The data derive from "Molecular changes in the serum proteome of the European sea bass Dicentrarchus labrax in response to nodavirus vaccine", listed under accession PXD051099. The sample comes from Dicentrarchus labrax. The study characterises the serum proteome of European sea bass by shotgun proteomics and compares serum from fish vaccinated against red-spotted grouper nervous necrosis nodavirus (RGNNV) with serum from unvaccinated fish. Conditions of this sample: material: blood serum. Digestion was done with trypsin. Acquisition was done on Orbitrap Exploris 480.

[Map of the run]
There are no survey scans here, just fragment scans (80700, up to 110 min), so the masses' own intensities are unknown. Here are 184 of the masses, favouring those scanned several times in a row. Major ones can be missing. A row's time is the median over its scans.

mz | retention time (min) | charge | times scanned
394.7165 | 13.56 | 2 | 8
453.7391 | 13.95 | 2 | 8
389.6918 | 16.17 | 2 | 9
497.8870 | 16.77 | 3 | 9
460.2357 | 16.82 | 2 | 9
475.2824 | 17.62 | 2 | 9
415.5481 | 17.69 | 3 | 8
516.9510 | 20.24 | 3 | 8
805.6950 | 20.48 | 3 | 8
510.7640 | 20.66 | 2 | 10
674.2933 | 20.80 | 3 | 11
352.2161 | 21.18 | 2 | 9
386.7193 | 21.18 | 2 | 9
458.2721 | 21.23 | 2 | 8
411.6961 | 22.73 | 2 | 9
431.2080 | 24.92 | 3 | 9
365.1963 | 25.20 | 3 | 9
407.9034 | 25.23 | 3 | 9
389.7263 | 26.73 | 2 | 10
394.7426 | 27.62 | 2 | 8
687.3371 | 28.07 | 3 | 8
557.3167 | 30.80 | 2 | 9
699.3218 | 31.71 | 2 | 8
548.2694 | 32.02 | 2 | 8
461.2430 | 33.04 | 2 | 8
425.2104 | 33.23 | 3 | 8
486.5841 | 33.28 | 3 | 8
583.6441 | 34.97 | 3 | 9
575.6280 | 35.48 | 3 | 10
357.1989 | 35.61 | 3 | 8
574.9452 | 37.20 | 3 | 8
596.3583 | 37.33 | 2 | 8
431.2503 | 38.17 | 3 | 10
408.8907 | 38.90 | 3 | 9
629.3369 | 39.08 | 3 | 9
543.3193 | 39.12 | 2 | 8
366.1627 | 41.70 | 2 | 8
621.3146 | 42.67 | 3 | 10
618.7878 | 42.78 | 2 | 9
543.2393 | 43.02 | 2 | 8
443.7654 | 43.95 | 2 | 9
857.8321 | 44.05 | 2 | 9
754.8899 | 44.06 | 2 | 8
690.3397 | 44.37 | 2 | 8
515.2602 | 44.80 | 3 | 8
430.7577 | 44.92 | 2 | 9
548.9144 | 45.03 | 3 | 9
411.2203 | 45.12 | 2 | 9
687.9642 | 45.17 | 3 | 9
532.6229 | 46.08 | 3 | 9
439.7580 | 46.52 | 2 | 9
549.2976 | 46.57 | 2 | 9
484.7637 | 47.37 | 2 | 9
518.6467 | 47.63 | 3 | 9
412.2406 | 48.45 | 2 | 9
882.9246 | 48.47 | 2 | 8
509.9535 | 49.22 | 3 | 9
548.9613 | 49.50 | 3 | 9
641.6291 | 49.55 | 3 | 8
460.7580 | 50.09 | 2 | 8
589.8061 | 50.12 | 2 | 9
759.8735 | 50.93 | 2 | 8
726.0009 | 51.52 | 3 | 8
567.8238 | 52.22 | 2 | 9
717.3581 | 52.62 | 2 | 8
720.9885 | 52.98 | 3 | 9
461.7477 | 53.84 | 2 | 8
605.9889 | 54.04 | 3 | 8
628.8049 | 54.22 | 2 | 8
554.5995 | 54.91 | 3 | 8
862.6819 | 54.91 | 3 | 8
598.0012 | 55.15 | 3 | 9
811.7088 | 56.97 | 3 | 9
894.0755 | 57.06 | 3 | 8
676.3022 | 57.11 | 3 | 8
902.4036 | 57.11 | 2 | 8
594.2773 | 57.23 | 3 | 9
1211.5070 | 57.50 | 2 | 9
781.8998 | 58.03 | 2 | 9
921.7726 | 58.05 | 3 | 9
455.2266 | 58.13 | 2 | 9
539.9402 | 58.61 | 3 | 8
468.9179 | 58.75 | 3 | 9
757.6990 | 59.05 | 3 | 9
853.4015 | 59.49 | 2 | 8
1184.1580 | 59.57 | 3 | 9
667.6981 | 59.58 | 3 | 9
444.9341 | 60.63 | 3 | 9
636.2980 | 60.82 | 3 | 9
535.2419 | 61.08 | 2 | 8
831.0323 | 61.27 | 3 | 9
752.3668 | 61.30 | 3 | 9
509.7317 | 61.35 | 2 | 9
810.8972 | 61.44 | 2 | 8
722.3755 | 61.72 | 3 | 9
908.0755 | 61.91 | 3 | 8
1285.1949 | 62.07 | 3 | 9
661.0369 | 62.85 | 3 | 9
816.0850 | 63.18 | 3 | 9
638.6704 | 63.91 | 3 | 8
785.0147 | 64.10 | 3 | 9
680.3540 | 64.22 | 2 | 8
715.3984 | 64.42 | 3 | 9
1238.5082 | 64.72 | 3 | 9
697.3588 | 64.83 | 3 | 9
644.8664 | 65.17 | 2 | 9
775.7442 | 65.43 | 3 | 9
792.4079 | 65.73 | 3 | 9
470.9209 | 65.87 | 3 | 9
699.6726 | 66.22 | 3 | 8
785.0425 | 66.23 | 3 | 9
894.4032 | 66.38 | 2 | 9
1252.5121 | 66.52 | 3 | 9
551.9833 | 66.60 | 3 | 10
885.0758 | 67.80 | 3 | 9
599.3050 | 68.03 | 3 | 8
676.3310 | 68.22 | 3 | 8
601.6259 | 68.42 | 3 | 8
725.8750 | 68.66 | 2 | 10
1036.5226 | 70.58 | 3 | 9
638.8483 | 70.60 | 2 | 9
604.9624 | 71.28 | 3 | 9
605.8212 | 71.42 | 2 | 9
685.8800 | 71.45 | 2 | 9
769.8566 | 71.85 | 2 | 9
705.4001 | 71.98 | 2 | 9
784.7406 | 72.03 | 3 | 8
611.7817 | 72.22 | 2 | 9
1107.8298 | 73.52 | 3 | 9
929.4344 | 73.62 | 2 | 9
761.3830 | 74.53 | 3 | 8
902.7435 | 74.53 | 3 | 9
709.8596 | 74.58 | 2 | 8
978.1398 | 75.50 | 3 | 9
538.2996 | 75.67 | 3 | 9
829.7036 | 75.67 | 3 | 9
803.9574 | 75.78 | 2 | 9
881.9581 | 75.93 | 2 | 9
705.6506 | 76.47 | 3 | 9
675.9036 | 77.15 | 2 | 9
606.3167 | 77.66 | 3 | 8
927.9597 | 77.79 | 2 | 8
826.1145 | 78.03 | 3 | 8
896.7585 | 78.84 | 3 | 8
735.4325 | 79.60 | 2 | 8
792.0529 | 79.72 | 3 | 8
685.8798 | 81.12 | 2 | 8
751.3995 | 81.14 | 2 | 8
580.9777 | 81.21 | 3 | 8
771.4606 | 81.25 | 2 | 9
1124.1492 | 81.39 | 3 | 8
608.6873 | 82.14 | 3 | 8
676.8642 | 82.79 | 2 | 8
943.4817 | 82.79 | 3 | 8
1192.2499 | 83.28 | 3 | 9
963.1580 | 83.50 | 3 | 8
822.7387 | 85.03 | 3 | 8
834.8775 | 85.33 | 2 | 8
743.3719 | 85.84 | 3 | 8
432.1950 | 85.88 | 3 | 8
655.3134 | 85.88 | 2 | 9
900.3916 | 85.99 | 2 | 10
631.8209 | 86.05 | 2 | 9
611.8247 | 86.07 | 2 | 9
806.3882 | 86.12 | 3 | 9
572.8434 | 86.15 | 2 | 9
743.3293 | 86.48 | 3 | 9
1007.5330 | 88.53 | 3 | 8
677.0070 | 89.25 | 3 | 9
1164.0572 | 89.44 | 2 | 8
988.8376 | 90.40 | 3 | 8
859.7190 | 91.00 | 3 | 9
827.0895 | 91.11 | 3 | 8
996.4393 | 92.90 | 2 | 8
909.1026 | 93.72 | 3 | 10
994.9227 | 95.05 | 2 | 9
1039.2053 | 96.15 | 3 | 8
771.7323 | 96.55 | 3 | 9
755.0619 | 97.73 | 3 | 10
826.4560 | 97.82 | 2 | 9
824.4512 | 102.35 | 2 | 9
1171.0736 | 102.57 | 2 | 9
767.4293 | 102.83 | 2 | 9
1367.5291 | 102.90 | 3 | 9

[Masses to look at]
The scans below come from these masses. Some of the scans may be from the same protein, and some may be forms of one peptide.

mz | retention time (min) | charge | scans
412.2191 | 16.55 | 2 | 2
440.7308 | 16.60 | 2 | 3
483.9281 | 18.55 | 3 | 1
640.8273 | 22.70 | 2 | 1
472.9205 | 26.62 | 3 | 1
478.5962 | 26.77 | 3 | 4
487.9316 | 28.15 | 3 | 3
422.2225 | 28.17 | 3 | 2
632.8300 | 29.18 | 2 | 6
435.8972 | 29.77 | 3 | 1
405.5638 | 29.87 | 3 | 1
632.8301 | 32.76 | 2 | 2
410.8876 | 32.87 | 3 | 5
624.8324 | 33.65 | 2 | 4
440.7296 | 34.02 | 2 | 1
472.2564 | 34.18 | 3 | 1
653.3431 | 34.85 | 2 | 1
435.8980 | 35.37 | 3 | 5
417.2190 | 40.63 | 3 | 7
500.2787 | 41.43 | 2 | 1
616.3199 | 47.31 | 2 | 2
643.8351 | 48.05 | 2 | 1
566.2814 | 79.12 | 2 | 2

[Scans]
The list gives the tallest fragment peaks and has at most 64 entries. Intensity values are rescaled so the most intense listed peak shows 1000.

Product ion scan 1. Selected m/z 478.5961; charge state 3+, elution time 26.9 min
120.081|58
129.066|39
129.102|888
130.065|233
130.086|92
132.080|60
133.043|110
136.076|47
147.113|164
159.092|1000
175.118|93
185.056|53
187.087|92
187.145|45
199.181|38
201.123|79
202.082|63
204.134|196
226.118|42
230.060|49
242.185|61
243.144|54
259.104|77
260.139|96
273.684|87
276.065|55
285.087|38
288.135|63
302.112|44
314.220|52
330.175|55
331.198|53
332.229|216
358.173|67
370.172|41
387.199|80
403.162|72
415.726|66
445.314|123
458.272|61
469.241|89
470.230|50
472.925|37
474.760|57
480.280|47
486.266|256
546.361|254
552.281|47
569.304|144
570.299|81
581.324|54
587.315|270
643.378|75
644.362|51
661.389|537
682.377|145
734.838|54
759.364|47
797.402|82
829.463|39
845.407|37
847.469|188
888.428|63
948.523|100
Labelled peaks: 129.102 is y1-H2O, 130.086 is y1-NH3, 147.113 is y1, 159.092 is imm W, 201.123 is int. VT, 202.082 is int. NS, 204.134 is y2, 226.118 is b2-NH3, 242.185 is int. LK, 243.144 is b2, 259.104 is int. NSG, 260.139 is int. TW-CO, 273.684 is y5++, 288.135 is int. TW, 302.112 is int. WD, 314.220 is y3-H2O, 330.175 is b3, 331.198 is y6++, 332.229 is y3, 358.173 is int. NSGV, 370.172 is b4-NH3, 387.199 is b4, 403.162 is int. TWD, 415.726 is y7-NH3++, 445.314 is y4, 458.272 is a5, 469.241 is b5-NH3, 472.925 is precursor-NH3+++, 474.760 is y8++, 486.266 is b5, 546.361 is y5, 569.304 is b6-H2O, 587.315 is b6, 643.378 is y6-H2O, 644.362 is y6-NH3, 661.389 is y6, 829.463 is y7-H2O, 847.469 is y7, 888.428 is b8, 948.523 is y8
Putative peptide: KNSGVTWDTLKGK, 99%
Protein: Serotransferrin (A0A8C4EEN9)

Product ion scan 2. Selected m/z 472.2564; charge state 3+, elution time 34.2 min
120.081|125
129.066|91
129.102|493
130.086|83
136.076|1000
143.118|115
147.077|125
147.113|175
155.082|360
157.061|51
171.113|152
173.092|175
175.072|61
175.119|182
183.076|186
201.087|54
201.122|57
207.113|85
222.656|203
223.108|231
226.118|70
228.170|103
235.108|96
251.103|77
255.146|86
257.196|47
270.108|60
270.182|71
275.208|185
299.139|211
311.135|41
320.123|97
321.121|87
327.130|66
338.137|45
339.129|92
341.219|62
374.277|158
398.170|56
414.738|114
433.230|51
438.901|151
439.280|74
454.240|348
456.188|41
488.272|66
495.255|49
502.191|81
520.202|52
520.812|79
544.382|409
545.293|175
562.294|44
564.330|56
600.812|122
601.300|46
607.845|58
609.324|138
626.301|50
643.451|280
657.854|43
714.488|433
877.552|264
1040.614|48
Labelled peaks: 129.102 is y1-H2O, 130.086 is y1-NH3, 136.076 is imm Y, 143.118 is int. AV-CO, 147.077 is int. SS-CO, 147.113 is y1, 157.061 is int. SS-H2O, 171.113 is int. AV, 173.092 is a2, 175.072 is int. SS, 183.076 is b2-H2O, 201.087 is b2, 207.113 is int. YA-CO, 223.108 is int. SY-CO, 228.170 is int. VK, 235.108 is int. YA, 251.103 is int. SY, 257.196 is y2-H2O, 270.108 is b3-H2O, 270.182 is int. VAV, 275.208 is y2, 320.123 is int. SSY-H2O, 338.137 is int. SSY, 341.219 is int. AVAV, 374.277 is y3, 398.170 is int. YYA, 439.280 is y8++, 520.202 is b5-H2O, 520.812 is y9++, 544.382 is y5, 564.330 is y10++, 607.845 is y11++, 643.451 is y6, 714.488 is y7, 877.552 is y8, 1040.614 is y9
Putative peptide: EASSYYAVAVVKK, 99%
Protein: Serotransferrin (A0A8C4EEN9)

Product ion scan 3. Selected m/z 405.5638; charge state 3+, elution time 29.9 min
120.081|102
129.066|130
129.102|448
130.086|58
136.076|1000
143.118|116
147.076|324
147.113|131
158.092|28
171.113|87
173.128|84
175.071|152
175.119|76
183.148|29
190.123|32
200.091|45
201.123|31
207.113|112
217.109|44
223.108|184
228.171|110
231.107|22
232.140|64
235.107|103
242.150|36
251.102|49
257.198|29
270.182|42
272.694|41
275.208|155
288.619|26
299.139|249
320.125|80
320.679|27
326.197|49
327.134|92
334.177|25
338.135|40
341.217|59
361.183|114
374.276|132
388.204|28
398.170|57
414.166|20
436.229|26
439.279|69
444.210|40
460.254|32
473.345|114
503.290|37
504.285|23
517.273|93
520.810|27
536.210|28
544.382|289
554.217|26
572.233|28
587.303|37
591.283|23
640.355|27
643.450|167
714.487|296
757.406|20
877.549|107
Against scan 2, the neutral mass is about 200.08 Da lighter. The peaks in common include scan 2's y2, y3, y5, y6, y7, y8, y8++ and y9++.
Labelled peaks: 129.102 is y1-H2O, 130.086 is y1-NH3, 136.076 is imm Y, 143.118 is int. AV-CO, 147.076 is a2, 147.113 is y1, 171.113 is int. AV, 175.071 is b2, 207.113 is int. YA-CO, 223.108 is int. SY-CO, 228.171 is int. VK, 235.107 is int. YA, 242.150 is int. AVA, 251.102 is int. SY, 257.198 is y2-H2O, 270.182 is int. VAV, 272.694 is y5++, 275.208 is y2, 299.139 is int. YY-CO, 320.125 is b3-H2O, 327.134 is int. YY, 334.177 is int. YAV, 338.135 is b3, 341.217 is int. AVAV, 374.276 is y3, 398.170 is int. YYA, 414.166 is int. SYY, 439.279 is y8++, 473.345 is y4, 520.810 is y9++, 544.382 is y5, 572.233 is b5, 643.450 is y6, 714.487 is y7, 877.549 is y8
Putative peptide: SSYYAVAVVKK, 99%
Protein: Serotransferrin (A0A8C4EEN9)

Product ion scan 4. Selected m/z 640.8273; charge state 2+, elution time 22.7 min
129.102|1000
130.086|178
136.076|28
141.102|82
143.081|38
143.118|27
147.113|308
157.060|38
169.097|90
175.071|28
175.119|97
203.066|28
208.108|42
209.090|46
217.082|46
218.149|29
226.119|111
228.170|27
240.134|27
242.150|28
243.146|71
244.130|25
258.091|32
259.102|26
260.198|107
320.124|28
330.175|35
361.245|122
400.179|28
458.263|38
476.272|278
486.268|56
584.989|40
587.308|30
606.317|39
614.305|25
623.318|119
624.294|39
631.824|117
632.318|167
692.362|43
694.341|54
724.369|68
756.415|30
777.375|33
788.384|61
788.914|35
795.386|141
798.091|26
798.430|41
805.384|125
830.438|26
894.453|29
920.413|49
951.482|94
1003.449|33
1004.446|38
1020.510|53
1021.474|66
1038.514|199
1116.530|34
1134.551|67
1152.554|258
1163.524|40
Against scan 1, the neutral mass is about 153.13 Da lighter. The peaks in common include that scan's b2, b3, b5, b6 and y1. Moved by the same mass: that scan's y7 to 694.341 (y5 here), y8 to 795.386 (y6 here).
Labelled peaks: 129.102 is y1-H2O, 130.086 is y1-NH3, 147.113 is y1, 217.082 is int. DT, 226.119 is b2-NH3, 243.146 is b2, 244.130 is int. SGV, 259.102 is int. NSG, 260.198 is y2, 320.124 is int. TW(diox), 330.175 is b3, 361.245 is y3, 458.263 is y4-H2O, 476.272 is y4, 486.268 is b5, 587.308 is b6, 631.824 is precursor-H2O++, 632.318 is precursor-NH3++, 694.341 is y5, 777.375 is y6-H2O, 795.386 is y6, 805.384 is b7, 894.453 is y7, 920.413 is b8, 951.482 is y8, 1003.449 is b9-H2O, 1004.446 is b9-NH3, 1020.510 is y9-H2O, 1038.514 is y9, 1116.530 is b10-H2O, 1134.551 is b10, 1152.554 is y10
Putative peptide: KNSGVTW(diox)DTLK, 90%
Protein: Serotransferrin (A0A8C4EEN9)

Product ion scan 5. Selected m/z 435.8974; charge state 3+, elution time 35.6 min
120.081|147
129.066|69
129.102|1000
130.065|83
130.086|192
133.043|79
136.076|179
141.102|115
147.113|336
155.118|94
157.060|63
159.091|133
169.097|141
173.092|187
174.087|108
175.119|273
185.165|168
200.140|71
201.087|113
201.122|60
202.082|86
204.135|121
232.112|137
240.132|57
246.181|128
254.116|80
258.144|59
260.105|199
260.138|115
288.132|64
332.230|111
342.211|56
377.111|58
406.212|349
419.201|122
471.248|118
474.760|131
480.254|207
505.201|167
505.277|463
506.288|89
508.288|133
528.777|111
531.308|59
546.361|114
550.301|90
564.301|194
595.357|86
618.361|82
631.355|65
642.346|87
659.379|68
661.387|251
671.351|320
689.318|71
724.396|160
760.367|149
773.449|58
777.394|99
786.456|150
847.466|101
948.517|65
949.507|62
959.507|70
Relative to scan 1, this peptide measures about 128.10 Da lighter. Recurring here: scan 1's y1, y2, y3, y5, y6, y7, y8 and y8++. Shifted by that mass: that scan's b3 to 202.082 (b2 here).
Labelled peaks: 129.102 is y1-H2O, 130.086 is y1-NH3, 147.113 is y1, 159.091 is imm W, 174.087 is a2, 202.082 is b2, 204.135 is y2, 332.230 is y3, 474.760 is y8++, 546.361 is y5, 661.387 is y6, 847.466 is y7, 948.517 is y8
Putative peptide: NSGVTWDTLKGK, 99%
Protein: Serotransferrin (A0A8C4EEN9)

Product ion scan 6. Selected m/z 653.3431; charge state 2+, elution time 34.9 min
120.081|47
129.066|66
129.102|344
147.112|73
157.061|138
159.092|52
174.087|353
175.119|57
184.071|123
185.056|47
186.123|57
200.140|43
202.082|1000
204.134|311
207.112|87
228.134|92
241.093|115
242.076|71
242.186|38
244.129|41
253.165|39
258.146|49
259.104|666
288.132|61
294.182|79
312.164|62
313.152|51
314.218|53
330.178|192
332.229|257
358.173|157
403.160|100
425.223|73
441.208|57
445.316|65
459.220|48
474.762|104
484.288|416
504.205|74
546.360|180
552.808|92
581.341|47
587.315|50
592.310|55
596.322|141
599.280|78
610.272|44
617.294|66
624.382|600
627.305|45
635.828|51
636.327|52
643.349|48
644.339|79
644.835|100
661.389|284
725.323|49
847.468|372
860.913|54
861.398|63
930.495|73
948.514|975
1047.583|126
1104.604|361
Same neutral mass as scan 5, at another charge. The peaks in common include scan 5's y1, y2, y3, y5, y6, y7, y8 and y8++.
Labelled peaks: 129.102 is y1-H2O, 147.112 is y1, 159.092 is imm W, 174.087 is a2, 184.071 is b2-H2O, 185.056 is b2-NH3, 186.123 is y2-H2O, 202.082 is b2, 204.134 is y2, 241.093 is b3-H2O, 242.076 is b3-NH3, 242.186 is int. LK, 244.129 is int. SGV, 258.146 is int. GVT, 259.104 is b3, 288.132 is int. TW, 314.218 is y3-H2O, 330.178 is a4, 332.229 is y3, 358.173 is b4, 403.160 is int. TWD, 441.208 is b5-H2O, 445.316 is y4, 459.220 is b5, 474.762 is y8++, 546.360 is y5, 552.808 is y10++, 587.315 is y11-H2O++, 596.322 is y11++, 644.339 is precursor-H2O++, 644.835 is precursor-NH3++, 661.389 is y6, 847.468 is y7, 930.495 is y8-H2O, 948.514 is y8, 1047.583 is y9, 1104.604 is y10
Putative peptide: NSGVTWDTLKGK, 99%
Protein: Serotransferrin (A0A8C4EEN9)

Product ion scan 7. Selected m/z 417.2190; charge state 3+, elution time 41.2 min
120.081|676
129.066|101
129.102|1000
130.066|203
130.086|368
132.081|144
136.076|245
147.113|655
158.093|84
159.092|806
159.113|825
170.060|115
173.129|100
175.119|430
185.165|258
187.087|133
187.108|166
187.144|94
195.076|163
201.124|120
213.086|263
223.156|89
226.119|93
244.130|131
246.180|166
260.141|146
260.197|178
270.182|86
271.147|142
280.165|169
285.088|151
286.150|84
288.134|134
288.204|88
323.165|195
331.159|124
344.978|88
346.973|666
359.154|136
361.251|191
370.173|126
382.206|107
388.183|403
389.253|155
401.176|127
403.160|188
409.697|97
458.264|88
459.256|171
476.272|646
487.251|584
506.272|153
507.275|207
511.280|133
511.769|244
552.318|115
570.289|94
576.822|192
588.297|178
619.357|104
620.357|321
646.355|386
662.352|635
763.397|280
Relative to scan 4, this peptide measures about 31.00 Da lighter. The peaks in common include that scan's y1, y2 and y4.
Labelled peaks: 129.102 is y1-H2O, 130.086 is y1-NH3, 147.113 is y1, 159.092 is imm W, 226.119 is b2-H2O, 244.130 is b2, 260.197 is y2, 323.165 is y5-NH3++, 331.159 is b3, 359.154 is int. N(deam)SGV, 370.173 is b4-H2O, 382.206 is y6++, 388.183 is b4, 403.160 is int. TWD, 458.264 is y4-H2O, 459.256 is a5, 476.272 is y4, 487.251 is b5, 570.289 is b6-H2O, 588.297 is b6, 662.352 is y5, 763.397 is y6
Putative peptide: KN(deam)SGVTWDTLK, 98%
Protein: Serotransferrin (A0A8C4EEN9)

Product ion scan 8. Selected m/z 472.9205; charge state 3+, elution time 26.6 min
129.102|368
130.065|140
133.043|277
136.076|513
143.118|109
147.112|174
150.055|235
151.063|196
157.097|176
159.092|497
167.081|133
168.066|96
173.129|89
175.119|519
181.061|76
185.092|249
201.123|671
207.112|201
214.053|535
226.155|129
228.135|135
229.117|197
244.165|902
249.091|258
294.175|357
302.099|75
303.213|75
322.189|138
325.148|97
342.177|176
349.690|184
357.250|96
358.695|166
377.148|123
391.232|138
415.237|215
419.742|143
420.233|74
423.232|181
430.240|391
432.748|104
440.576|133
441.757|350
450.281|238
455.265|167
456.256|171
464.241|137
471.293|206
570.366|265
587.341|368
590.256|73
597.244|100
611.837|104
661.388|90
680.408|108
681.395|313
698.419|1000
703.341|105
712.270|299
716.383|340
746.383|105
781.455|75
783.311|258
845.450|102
Labelled peaks: -
Putative peptide: none found

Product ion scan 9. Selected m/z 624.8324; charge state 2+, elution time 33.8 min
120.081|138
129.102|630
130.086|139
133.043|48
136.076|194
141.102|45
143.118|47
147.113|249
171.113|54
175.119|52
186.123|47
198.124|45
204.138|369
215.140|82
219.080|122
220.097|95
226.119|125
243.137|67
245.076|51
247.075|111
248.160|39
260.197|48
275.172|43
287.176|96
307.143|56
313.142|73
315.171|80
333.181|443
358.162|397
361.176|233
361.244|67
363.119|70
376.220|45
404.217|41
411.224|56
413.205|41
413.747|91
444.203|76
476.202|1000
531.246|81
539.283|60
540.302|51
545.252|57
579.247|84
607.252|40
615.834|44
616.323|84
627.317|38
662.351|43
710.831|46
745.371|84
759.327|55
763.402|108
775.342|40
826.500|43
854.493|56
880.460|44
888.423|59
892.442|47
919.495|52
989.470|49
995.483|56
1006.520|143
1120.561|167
Against scan 7, this peptide measures about 0.98 Da lighter. Recurring here: that scan's y1, y2, y5 and y6.
Labelled peaks: 129.102 is y1-H2O, 130.086 is y1-NH3, 147.113 is y1, 226.119 is b2-NH3, 260.197 is y2, 361.244 is y3, 615.834 is precursor-H2O++, 616.323 is precursor-NH3++, 662.351 is y5, 763.402 is y6, 888.423 is b8, 919.495 is y8, 989.470 is b9, 1006.520 is y9, 1120.561 is y10
Putative peptide: KNSGVTWDTLK, 99%
Protein: Serotransferrin (A0A8C4EEN9)

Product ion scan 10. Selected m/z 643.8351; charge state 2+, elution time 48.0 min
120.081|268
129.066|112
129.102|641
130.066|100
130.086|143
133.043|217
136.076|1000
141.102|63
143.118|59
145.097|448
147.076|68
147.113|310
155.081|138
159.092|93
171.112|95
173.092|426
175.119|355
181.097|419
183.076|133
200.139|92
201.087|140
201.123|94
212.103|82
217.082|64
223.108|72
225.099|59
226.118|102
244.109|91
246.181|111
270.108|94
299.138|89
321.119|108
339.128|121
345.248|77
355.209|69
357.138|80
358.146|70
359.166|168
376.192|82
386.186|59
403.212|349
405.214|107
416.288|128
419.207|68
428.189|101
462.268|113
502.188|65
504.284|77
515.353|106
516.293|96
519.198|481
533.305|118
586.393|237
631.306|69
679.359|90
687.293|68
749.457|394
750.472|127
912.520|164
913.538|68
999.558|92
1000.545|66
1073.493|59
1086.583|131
Relative to scan 2, this peptide measures about 128.09 Da lighter. Shared peaks include scan 2's b2 and y1. Moved by the same mass: scan 2's y3 to 246.181 (y2 here), y5 to 416.288 (y4 here), y6 to 515.353 (y5 here), y7 to 586.393 (y6 here), y8 to 749.457 (y7 here).
Labelled peaks: 129.102 is y1-H2O, 130.086 is y1-NH3, 136.076 is imm Y, 147.113 is y1, 173.092 is a2, 183.076 is b2-H2O, 201.087 is b2, 246.181 is y2, 270.108 is b3-H2O, 345.248 is y3, 357.138 is b4-H2O, 405.214 is int. YAVA, 416.288 is y4, 515.353 is y5, 586.393 is y6, 749.457 is y7, 912.520 is y8, 999.558 is y9, 1086.583 is y10
Putative peptide: EASSYYAVAVVK, 99%
Protein: Serotransferrin (A0A8C4EEN9)

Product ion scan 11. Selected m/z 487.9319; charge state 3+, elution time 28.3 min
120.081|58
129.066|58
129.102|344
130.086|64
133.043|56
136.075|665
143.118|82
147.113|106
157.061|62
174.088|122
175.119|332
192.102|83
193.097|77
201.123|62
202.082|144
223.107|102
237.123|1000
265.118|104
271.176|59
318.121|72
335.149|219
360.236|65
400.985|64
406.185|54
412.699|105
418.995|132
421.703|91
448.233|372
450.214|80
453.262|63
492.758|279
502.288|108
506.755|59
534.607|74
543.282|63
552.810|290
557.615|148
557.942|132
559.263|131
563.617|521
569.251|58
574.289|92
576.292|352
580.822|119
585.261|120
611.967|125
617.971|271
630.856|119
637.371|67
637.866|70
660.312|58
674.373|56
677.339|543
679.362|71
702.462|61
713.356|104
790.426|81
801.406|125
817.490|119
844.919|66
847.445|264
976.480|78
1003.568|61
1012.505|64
Against scan 6, this peptide measures about 156.10 Da heavier. The peaks in common include scan 6's b2. Moved by the same mass, divided by the ion's charge: scan 6's y2 to 360.236 (y3 here), y5 to 702.462 (y6 here), y6 to 817.490 (y7 here), y7 to 1003.568 (y8 here), y8++ to 552.810 (y9++ here).
Labelled peaks: 174.088 is a2, 175.119 is y1, 202.082 is b2, 360.236 is y3, 502.288 is y8++, 552.810 is y9++, 630.856 is y11++, 674.373 is y12++, 702.462 is y6, 817.490 is y7, 1003.568 is y8
Putative peptide: NSGVTWDTLKGKR, 99%
Protein: Serotransferrin (A0A8C4EEN9)

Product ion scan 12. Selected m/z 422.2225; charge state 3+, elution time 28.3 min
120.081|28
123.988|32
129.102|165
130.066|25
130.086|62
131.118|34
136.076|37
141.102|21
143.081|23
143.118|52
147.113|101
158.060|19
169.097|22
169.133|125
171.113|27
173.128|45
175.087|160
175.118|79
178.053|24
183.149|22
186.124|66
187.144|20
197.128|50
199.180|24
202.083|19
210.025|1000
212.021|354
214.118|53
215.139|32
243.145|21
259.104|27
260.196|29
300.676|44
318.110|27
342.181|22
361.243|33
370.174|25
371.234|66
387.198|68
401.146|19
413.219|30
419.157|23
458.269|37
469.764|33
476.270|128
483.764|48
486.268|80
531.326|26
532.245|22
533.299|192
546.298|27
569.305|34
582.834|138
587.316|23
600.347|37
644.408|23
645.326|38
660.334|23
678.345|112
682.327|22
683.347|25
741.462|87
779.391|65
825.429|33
Relative to scan 9, the neutral mass is about 16.00 Da heavier. The peaks in common include that scan's y1, y2 and y3. Moved by the same mass: that scan's y5 to 678.345, y6 to 779.391.
Labelled peaks: 129.102 is y1-H2O, 130.086 is y1-NH3, 147.113 is y1, 243.145 is b2, 260.196 is y2, 361.243 is y3, 370.174 is b4-NH3, 387.198 is b4, 458.269 is a5, 476.270 is y4, 486.268 is b5, 569.305 is b6-H2O, 587.316 is b6, 660.334 is y5-H2O, 678.345 is y5, 779.391 is y6
Putative peptide: KNSGVTW(ox)DTLK, 90%
Protein: Serotransferrin (A0A8C4EEN9)

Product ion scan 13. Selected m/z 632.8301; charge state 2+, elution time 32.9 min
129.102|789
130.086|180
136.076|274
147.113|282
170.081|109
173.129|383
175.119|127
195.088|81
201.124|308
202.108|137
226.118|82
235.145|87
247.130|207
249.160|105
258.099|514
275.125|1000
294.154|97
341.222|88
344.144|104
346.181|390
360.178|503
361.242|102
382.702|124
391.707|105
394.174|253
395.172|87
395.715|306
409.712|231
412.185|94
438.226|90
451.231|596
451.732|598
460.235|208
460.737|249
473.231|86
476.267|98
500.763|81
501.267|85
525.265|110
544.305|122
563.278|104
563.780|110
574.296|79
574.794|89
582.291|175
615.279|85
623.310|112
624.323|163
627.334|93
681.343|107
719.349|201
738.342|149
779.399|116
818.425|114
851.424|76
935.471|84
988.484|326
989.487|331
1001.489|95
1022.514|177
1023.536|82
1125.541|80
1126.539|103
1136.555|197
Labelled peaks: 129.102 is y1-H2O, 130.086 is y1-NH3, 147.113 is y1, 226.118 is b2-NH3, 361.242 is y3, 476.267 is y4, 624.323 is precursor-NH3++, 779.399 is y6, 935.471 is y8, 1022.514 is y9, 1136.555 is y10
Putative peptide: KNSGVTW(ox)DTLK, 40%
Protein: Serotransferrin (A0A8C4EEN9), if the peptide is right

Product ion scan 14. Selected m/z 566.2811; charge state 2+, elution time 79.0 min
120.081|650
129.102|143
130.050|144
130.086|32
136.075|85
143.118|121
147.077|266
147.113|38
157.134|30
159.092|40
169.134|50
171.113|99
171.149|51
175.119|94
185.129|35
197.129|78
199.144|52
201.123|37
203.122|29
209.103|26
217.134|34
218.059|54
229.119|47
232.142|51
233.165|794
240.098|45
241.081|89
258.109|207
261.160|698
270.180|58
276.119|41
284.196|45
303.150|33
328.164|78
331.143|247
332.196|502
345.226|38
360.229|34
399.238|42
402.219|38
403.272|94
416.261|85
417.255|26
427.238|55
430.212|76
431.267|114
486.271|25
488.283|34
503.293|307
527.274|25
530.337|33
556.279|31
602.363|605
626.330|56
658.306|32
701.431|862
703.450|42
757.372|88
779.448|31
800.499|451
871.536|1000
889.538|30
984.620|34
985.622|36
Labelled peaks: 130.050 is y1-NH3, 147.077 is y1, 218.059 is b2, 258.109 is y2-H2O, 276.119 is y2, 303.150 is a3, 331.143 is b3, 402.219 is a4, 430.212 is b4, 626.330 is b6, 757.372 is b7
Putative peptide: C(cam)GLVPVMVEQ, 90%
Protein: Serotransferrin (A0A8C4EEN9)

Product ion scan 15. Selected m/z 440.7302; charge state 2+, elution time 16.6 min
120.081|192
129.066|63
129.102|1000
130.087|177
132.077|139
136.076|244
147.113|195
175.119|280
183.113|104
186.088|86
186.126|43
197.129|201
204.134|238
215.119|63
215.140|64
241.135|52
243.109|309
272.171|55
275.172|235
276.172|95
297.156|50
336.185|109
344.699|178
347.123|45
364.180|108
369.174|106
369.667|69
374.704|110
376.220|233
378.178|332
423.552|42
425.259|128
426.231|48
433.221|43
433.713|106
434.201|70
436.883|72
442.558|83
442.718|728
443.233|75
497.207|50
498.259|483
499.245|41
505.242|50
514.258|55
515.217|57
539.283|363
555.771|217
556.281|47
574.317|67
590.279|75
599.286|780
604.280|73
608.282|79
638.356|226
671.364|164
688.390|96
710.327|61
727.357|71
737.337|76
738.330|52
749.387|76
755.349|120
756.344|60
Labelled peaks: 129.102 is y1-H2O, 130.087 is y1-NH3, 136.076 is imm Y, 147.113 is y1, 186.126 is y2-H2O, 204.134 is y2, 243.109 is b3, 275.172 is y3, 374.704 is y7-H2O++, 376.220 is y4, 505.242 is b5, 539.283 is y5, 638.356 is y6, 749.387 is y7-NH3
Putative peptide: GGQVYTAGK, 99%
Protein: Serotransferrin (A0A8C4EEN9)

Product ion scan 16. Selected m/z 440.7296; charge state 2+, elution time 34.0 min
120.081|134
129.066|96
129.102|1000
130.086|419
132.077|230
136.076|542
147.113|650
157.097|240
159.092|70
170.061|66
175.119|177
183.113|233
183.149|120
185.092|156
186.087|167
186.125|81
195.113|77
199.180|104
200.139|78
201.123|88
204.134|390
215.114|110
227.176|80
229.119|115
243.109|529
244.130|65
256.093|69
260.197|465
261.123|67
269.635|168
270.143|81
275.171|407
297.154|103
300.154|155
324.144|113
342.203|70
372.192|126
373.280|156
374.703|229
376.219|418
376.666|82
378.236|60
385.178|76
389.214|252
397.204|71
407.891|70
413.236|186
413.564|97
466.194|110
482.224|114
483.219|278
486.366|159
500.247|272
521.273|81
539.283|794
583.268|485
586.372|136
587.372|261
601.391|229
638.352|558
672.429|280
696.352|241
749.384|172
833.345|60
The same precursor as scan 15, but 17 min later. Recurring here: scan 15's b3, y1, y2, y3, y4, y5 and y6.
Labelled peaks: 129.102 is y1-H2O, 130.086 is y1-NH3, 136.076 is imm Y, 147.113 is y1, 186.125 is y2-H2O, 204.134 is y2, 215.114 is a3, 243.109 is b3, 270.143 is y5++, 275.171 is y3, 374.703 is y7-H2O++, 376.219 is y4, 521.273 is y5-H2O, 539.283 is y5, 638.352 is y6, 749.384 is y7-NH3
Putative peptide: GGQVYTAGK, 99%
Protein: Serotransferrin (A0A8C4EEN9)

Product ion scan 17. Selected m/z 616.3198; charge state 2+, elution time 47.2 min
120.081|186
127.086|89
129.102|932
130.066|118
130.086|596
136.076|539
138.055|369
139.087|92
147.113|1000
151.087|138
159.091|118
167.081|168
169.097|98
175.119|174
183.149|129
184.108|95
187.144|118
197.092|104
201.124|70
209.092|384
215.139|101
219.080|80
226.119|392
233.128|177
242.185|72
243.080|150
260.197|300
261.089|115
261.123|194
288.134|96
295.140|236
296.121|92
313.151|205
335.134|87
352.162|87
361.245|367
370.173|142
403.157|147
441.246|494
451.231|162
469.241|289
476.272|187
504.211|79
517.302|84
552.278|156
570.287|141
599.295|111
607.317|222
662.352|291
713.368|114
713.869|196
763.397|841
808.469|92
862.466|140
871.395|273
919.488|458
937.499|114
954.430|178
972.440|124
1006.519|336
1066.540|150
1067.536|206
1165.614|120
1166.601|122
Against scan 9, the neutral mass is about 17.03 Da lighter. Recurring here: that scan's y1, y2, y3, y5, y6, y8 and y9. Moved by the same mass: that scan's b8 to 871.395, b9 to 972.440.
Labelled peaks: 129.102 is y1-H2O, 130.086 is y1-NH3, 147.113 is y1, 159.091 is imm W, 187.144 is int. TL-CO, 201.124 is int. VT, 209.092 is b2-NH3, 215.139 is int. TL, 226.119 is b2, 242.185 is y2-H2O, 260.197 is y2, 288.134 is int. TW, 295.140 is b3-H2O, 296.121 is b3-NH3, 313.151 is b3, 352.162 is b4-H2O, 361.245 is y3, 370.173 is b4, 441.246 is a5, 451.231 is b5-H2O, 469.241 is b5, 476.272 is y4, 504.211 is int. TWDT, 552.278 is y10++, 570.287 is b6, 607.317 is precursor-H2O++, 662.352 is y5, 763.397 is y6, 862.466 is y7, 871.395 is b8, 919.488 is y8, 954.430 is b9-H2O, 972.440 is b9, 1006.519 is y9
Putative peptide: KN(-nh3)SGVTWDTLK, 75%
Protein: Serotransferrin (A0A8C4EEN9), if the peptide is right

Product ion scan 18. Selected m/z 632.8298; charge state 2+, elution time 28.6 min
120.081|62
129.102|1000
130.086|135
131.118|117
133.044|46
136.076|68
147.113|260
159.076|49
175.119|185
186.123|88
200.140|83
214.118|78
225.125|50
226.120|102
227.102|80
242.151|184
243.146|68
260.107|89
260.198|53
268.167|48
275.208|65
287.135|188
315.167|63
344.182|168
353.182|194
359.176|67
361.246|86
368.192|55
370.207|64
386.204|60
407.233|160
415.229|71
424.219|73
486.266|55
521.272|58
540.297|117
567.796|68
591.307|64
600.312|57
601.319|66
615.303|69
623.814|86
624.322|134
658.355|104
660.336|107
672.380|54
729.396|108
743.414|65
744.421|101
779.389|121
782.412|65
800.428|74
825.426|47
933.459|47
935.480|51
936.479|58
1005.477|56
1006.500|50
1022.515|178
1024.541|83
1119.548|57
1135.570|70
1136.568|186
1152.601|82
The same neutral mass as scan 12, in a different charge state and at about the same time. Recurring here: that scan's b2, b5, y1, y2, y3 and y6.
Labelled peaks: 129.102 is y1-H2O, 130.086 is y1-NH3, 147.113 is y1, 226.120 is b2-NH3, 243.146 is b2, 260.198 is y2, 361.246 is y3, 486.266 is b5, 623.814 is precursor-H2O++, 624.322 is precursor-NH3++, 660.336 is y5-H2O, 779.389 is y6, 935.480 is y8, 936.479 is y8 isotope, 1005.477 is b9, 1022.515 is y9, 1119.548 is y10-NH3, 1136.568 is y10
Putative peptide: KNSGVTW(ox)DTLK, 70%
Protein: Serotransferrin (A0A8C4EEN9), if the peptide is right

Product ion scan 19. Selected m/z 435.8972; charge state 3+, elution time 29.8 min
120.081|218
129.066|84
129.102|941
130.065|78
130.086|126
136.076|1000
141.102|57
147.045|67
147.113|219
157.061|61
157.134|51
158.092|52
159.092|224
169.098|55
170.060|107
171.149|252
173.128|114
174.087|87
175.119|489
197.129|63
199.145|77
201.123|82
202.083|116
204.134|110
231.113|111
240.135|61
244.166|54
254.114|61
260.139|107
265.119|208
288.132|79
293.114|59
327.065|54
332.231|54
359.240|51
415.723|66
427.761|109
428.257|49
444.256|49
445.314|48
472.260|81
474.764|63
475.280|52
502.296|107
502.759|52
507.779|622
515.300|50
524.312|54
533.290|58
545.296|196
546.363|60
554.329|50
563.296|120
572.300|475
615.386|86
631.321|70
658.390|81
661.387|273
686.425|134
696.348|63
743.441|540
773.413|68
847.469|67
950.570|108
Same precursor as scan 5, but 6 min earlier. Shared peaks include that scan's b2, y1, y2, y3, y5, y6, y7 and y8++.
Labelled peaks: 129.102 is y1-H2O, 130.086 is y1-NH3, 147.113 is y1, 159.092 is imm W, 174.087 is a2, 202.083 is b2, 204.134 is y2, 231.113 is a3, 332.231 is y3, 415.723 is y7-NH3++, 445.314 is y4, 474.764 is y8++, 515.300 is y9-H2O++, 546.363 is y5, 661.387 is y6, 847.469 is y7
Putative peptide: NSGVTWDTLKGK, 99%
Protein: Serotransferrin (A0A8C4EEN9)

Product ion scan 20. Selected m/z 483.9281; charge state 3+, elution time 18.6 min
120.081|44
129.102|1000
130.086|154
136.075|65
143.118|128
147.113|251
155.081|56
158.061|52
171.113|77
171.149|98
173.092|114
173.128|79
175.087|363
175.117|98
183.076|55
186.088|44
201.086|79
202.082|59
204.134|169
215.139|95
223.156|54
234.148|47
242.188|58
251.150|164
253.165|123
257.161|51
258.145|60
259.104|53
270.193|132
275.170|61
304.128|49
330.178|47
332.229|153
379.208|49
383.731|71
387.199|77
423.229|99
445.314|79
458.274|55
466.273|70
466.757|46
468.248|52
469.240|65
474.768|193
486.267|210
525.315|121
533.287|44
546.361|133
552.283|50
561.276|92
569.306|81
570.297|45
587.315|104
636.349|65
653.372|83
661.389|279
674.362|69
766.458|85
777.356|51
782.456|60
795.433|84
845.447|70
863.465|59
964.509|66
Against scan 1, the neutral mass is about 16.00 Da heavier. Shared peaks include scan 1's b5, b6, y1, y2, y3, y4, y5 and y6. Moved by the same mass: scan 1's y7 to 863.465, y8 to 964.509.
Labelled peaks: 129.102 is y1-H2O, 130.086 is y1-NH3, 147.113 is y1, 204.134 is y2, 258.145 is int. GVT, 259.104 is int. NSG, 330.178 is b3, 332.229 is y3, 387.199 is b4, 423.229 is y7-H2O++, 445.314 is y4, 458.274 is a5, 469.240 is b5-NH3, 486.267 is b5, 546.361 is y5, 569.306 is b6-H2O, 587.315 is b6, 661.389 is y6, 845.447 is y7-H2O, 863.465 is y7, 964.509 is y8
Putative peptide: KNSGVTW(ox)DTLKGK, 90%
Protein: Serotransferrin (A0A8C4EEN9)

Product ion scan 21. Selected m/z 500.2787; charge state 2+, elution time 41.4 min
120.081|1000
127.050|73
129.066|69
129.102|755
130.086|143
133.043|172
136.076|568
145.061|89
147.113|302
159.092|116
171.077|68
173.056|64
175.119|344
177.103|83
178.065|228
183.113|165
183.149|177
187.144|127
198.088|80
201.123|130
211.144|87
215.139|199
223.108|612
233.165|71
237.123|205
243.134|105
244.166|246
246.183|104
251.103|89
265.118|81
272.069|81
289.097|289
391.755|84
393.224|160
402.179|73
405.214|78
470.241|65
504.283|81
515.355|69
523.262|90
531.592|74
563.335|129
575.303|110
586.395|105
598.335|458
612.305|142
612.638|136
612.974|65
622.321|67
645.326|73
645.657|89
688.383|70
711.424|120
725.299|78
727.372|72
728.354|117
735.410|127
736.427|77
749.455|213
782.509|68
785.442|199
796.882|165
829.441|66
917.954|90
Against scan 10, this peptide measures about 287.11 Da lighter. Shared peaks include that scan's y1, y2, y5, y6 and y7.
Labelled peaks: 129.102 is y1-H2O, 130.086 is y1-NH3, 136.076 is imm Y, 147.113 is y1, 223.108 is a2, 246.183 is y2, 251.103 is b2, 405.214 is int. YAVA, 515.355 is y5, 586.395 is y6, 749.455 is y7
Putative peptide: SYYAVAVVK, 85%
Protein: Serotransferrin (A0A8C4EEN9)

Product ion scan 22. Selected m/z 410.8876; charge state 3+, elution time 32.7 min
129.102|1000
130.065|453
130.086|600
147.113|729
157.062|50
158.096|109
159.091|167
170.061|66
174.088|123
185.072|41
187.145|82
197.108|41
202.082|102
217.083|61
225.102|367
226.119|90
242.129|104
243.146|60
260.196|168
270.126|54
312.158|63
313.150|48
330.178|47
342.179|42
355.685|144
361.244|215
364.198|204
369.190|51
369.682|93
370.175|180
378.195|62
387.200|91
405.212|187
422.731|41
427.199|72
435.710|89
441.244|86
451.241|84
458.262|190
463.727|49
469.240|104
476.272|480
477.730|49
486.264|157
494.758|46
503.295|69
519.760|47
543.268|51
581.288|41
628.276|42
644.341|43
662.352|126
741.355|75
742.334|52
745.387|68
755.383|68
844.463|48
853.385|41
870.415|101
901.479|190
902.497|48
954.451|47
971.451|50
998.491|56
Compared with scan 9, this peptide measures about 18.01 Da lighter. Recurring here: that scan's y1, y2, y3 and y5. Shifted by that mass: that scan's b8 to 870.415, b9 to 971.451, y6 to 745.387, y8 to 901.479.
Labelled peaks: 129.102 is y1-H2O, 130.086 is y1-NH3, 147.113 is y1, 159.091 is imm W, 174.088 is int. NS-CO, 202.082 is int. NS, 217.083 is int. DT, 226.119 is b2-NH3, 242.129 is int. T(-h2o)W-CO, 243.146 is b2, 260.196 is y2, 270.126 is int. T(-h2o)W, 313.150 is b3-NH3, 330.178 is b3, 361.244 is y3, 364.198 is y6-H2O++, 369.190 is b4-H2O, 369.682 is b7-NH3++, 370.175 is b4-NH3, 378.195 is b7++, 387.200 is b4, 405.212 is precursor-NH3+++, 422.731 is y7++, 427.199 is b8-NH3++, 435.710 is b8++, 451.241 is y8++, 458.262 is y4-H2O, 469.240 is b5-NH3, 476.272 is y4, 486.264 is b5, 494.758 is y9++, 543.268 is y10-NH3++, 644.341 is y5-H2O, 662.352 is y5, 745.387 is y6, 755.383 is b7, 844.463 is y7, 853.385 is b8-NH3, 870.415 is b8, 901.479 is y8, 971.451 is b9
Putative peptide: KNSGVT(-h2o)WDTLK, 90%
Protein: Serotransferrin (A0A8C4EEN9)

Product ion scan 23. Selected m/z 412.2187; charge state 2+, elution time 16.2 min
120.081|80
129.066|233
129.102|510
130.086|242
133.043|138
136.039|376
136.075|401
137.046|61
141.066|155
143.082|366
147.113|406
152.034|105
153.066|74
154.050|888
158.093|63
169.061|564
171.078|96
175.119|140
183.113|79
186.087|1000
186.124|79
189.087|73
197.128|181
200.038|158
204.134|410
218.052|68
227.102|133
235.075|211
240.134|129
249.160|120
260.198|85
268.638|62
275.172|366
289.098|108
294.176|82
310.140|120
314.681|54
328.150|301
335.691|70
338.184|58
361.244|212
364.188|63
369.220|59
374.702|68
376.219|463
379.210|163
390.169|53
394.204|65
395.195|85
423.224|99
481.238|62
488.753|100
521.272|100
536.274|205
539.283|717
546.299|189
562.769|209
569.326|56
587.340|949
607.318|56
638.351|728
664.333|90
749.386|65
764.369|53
Compared with scan 16, the neutral mass is about 57.02 Da lighter. Recurring here: scan 16's y1, y2, y3, y4, y5 and y6. Shifted by that mass: that scan's b3 to 186.087 (b2 here).
Labelled peaks: 129.066 is int. AG, 129.102 is y1-H2O, 130.086 is y1-NH3, 136.075 is imm Y, 147.113 is y1, 158.093 is a2, 169.061 is b2-NH3, 186.087 is b2, 186.124 is y2-H2O, 204.134 is y2, 275.172 is y3, 364.188 is int. VYT, 374.702 is y7-H2O++, 376.219 is y4, 521.272 is y5-H2O, 539.283 is y5, 638.351 is y6, 749.386 is y7-NH3
Putative peptide: GQVYTAGK, 99%
Protein: Serotransferrin (A0A8C4EEN9)

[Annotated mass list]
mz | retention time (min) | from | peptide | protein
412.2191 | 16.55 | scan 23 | GQVYTAGK | Serotransferrin (A0A8C4EEN9)
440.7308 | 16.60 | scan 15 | GGQVYTAGK | Serotransferrin (A0A8C4EEN9)
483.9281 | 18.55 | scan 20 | KNSGVTW(ox)DTLKGK | Serotransferrin (A0A8C4EEN9)
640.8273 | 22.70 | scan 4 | KNSGVTW(diox)DTLK | Serotransferrin (A0A8C4EEN9)
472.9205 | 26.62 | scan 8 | unlabelled | -
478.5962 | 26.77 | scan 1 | KNSGVTWDTLKGK | Serotransferrin (A0A8C4EEN9)
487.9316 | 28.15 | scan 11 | NSGVTWDTLKGKR | Serotransferrin (A0A8C4EEN9)
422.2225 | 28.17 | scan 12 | KNSGVTW(ox)DTLK | Serotransferrin (A0A8C4EEN9)
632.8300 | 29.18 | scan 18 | KNSGVTW(ox)DTLK (uncertain) | Serotransferrin (A0A8C4EEN9), if the peptide is right
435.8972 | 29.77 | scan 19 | NSGVTWDTLKGK | Serotransferrin (A0A8C4EEN9)
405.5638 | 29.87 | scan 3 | SSYYAVAVVKK | Serotransferrin (A0A8C4EEN9)
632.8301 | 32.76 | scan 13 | KNSGVTW(ox)DTLK (only a guess) | Serotransferrin (A0A8C4EEN9), if the peptide is right
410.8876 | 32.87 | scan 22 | KNSGVT(-h2o)WDTLK | Serotransferrin (A0A8C4EEN9)
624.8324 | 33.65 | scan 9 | KNSGVTWDTLK | Serotransferrin (A0A8C4EEN9)
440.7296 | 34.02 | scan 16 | GGQVYTAGK | Serotransferrin (A0A8C4EEN9)
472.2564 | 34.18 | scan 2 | EASSYYAVAVVKK | Serotransferrin (A0A8C4EEN9)
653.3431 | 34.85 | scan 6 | NSGVTWDTLKGK | Serotransferrin (A0A8C4EEN9)
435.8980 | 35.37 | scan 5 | NSGVTWDTLKGK | Serotransferrin (A0A8C4EEN9)
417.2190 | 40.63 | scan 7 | KN(deam)SGVTWDTLK | Serotransferrin (A0A8C4EEN9)
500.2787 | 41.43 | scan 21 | SYYAVAVVK | Serotransferrin (A0A8C4EEN9)
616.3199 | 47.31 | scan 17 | KN(-nh3)SGVTWDTLK (uncertain) | Serotransferrin (A0A8C4EEN9), if the peptide is right
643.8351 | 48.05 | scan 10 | EASSYYAVAVVK | Serotransferrin (A0A8C4EEN9)
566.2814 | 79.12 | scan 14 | C(cam)GLVPVMVEQ | Serotransferrin (A0A8C4EEN9)

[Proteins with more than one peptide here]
- Scans 1, 2, 3, 4, 5, 6, 7, 9, 10, 11, 12, 14, 15, 16, 19, 20, 21, 22 and 23: 11 peptides of Serotransferrin (A0A8C4EEN9). These scans cover residues 396-414 and 419-444 of its 685 residues. Scans 13, 17 and 18 may belong here too.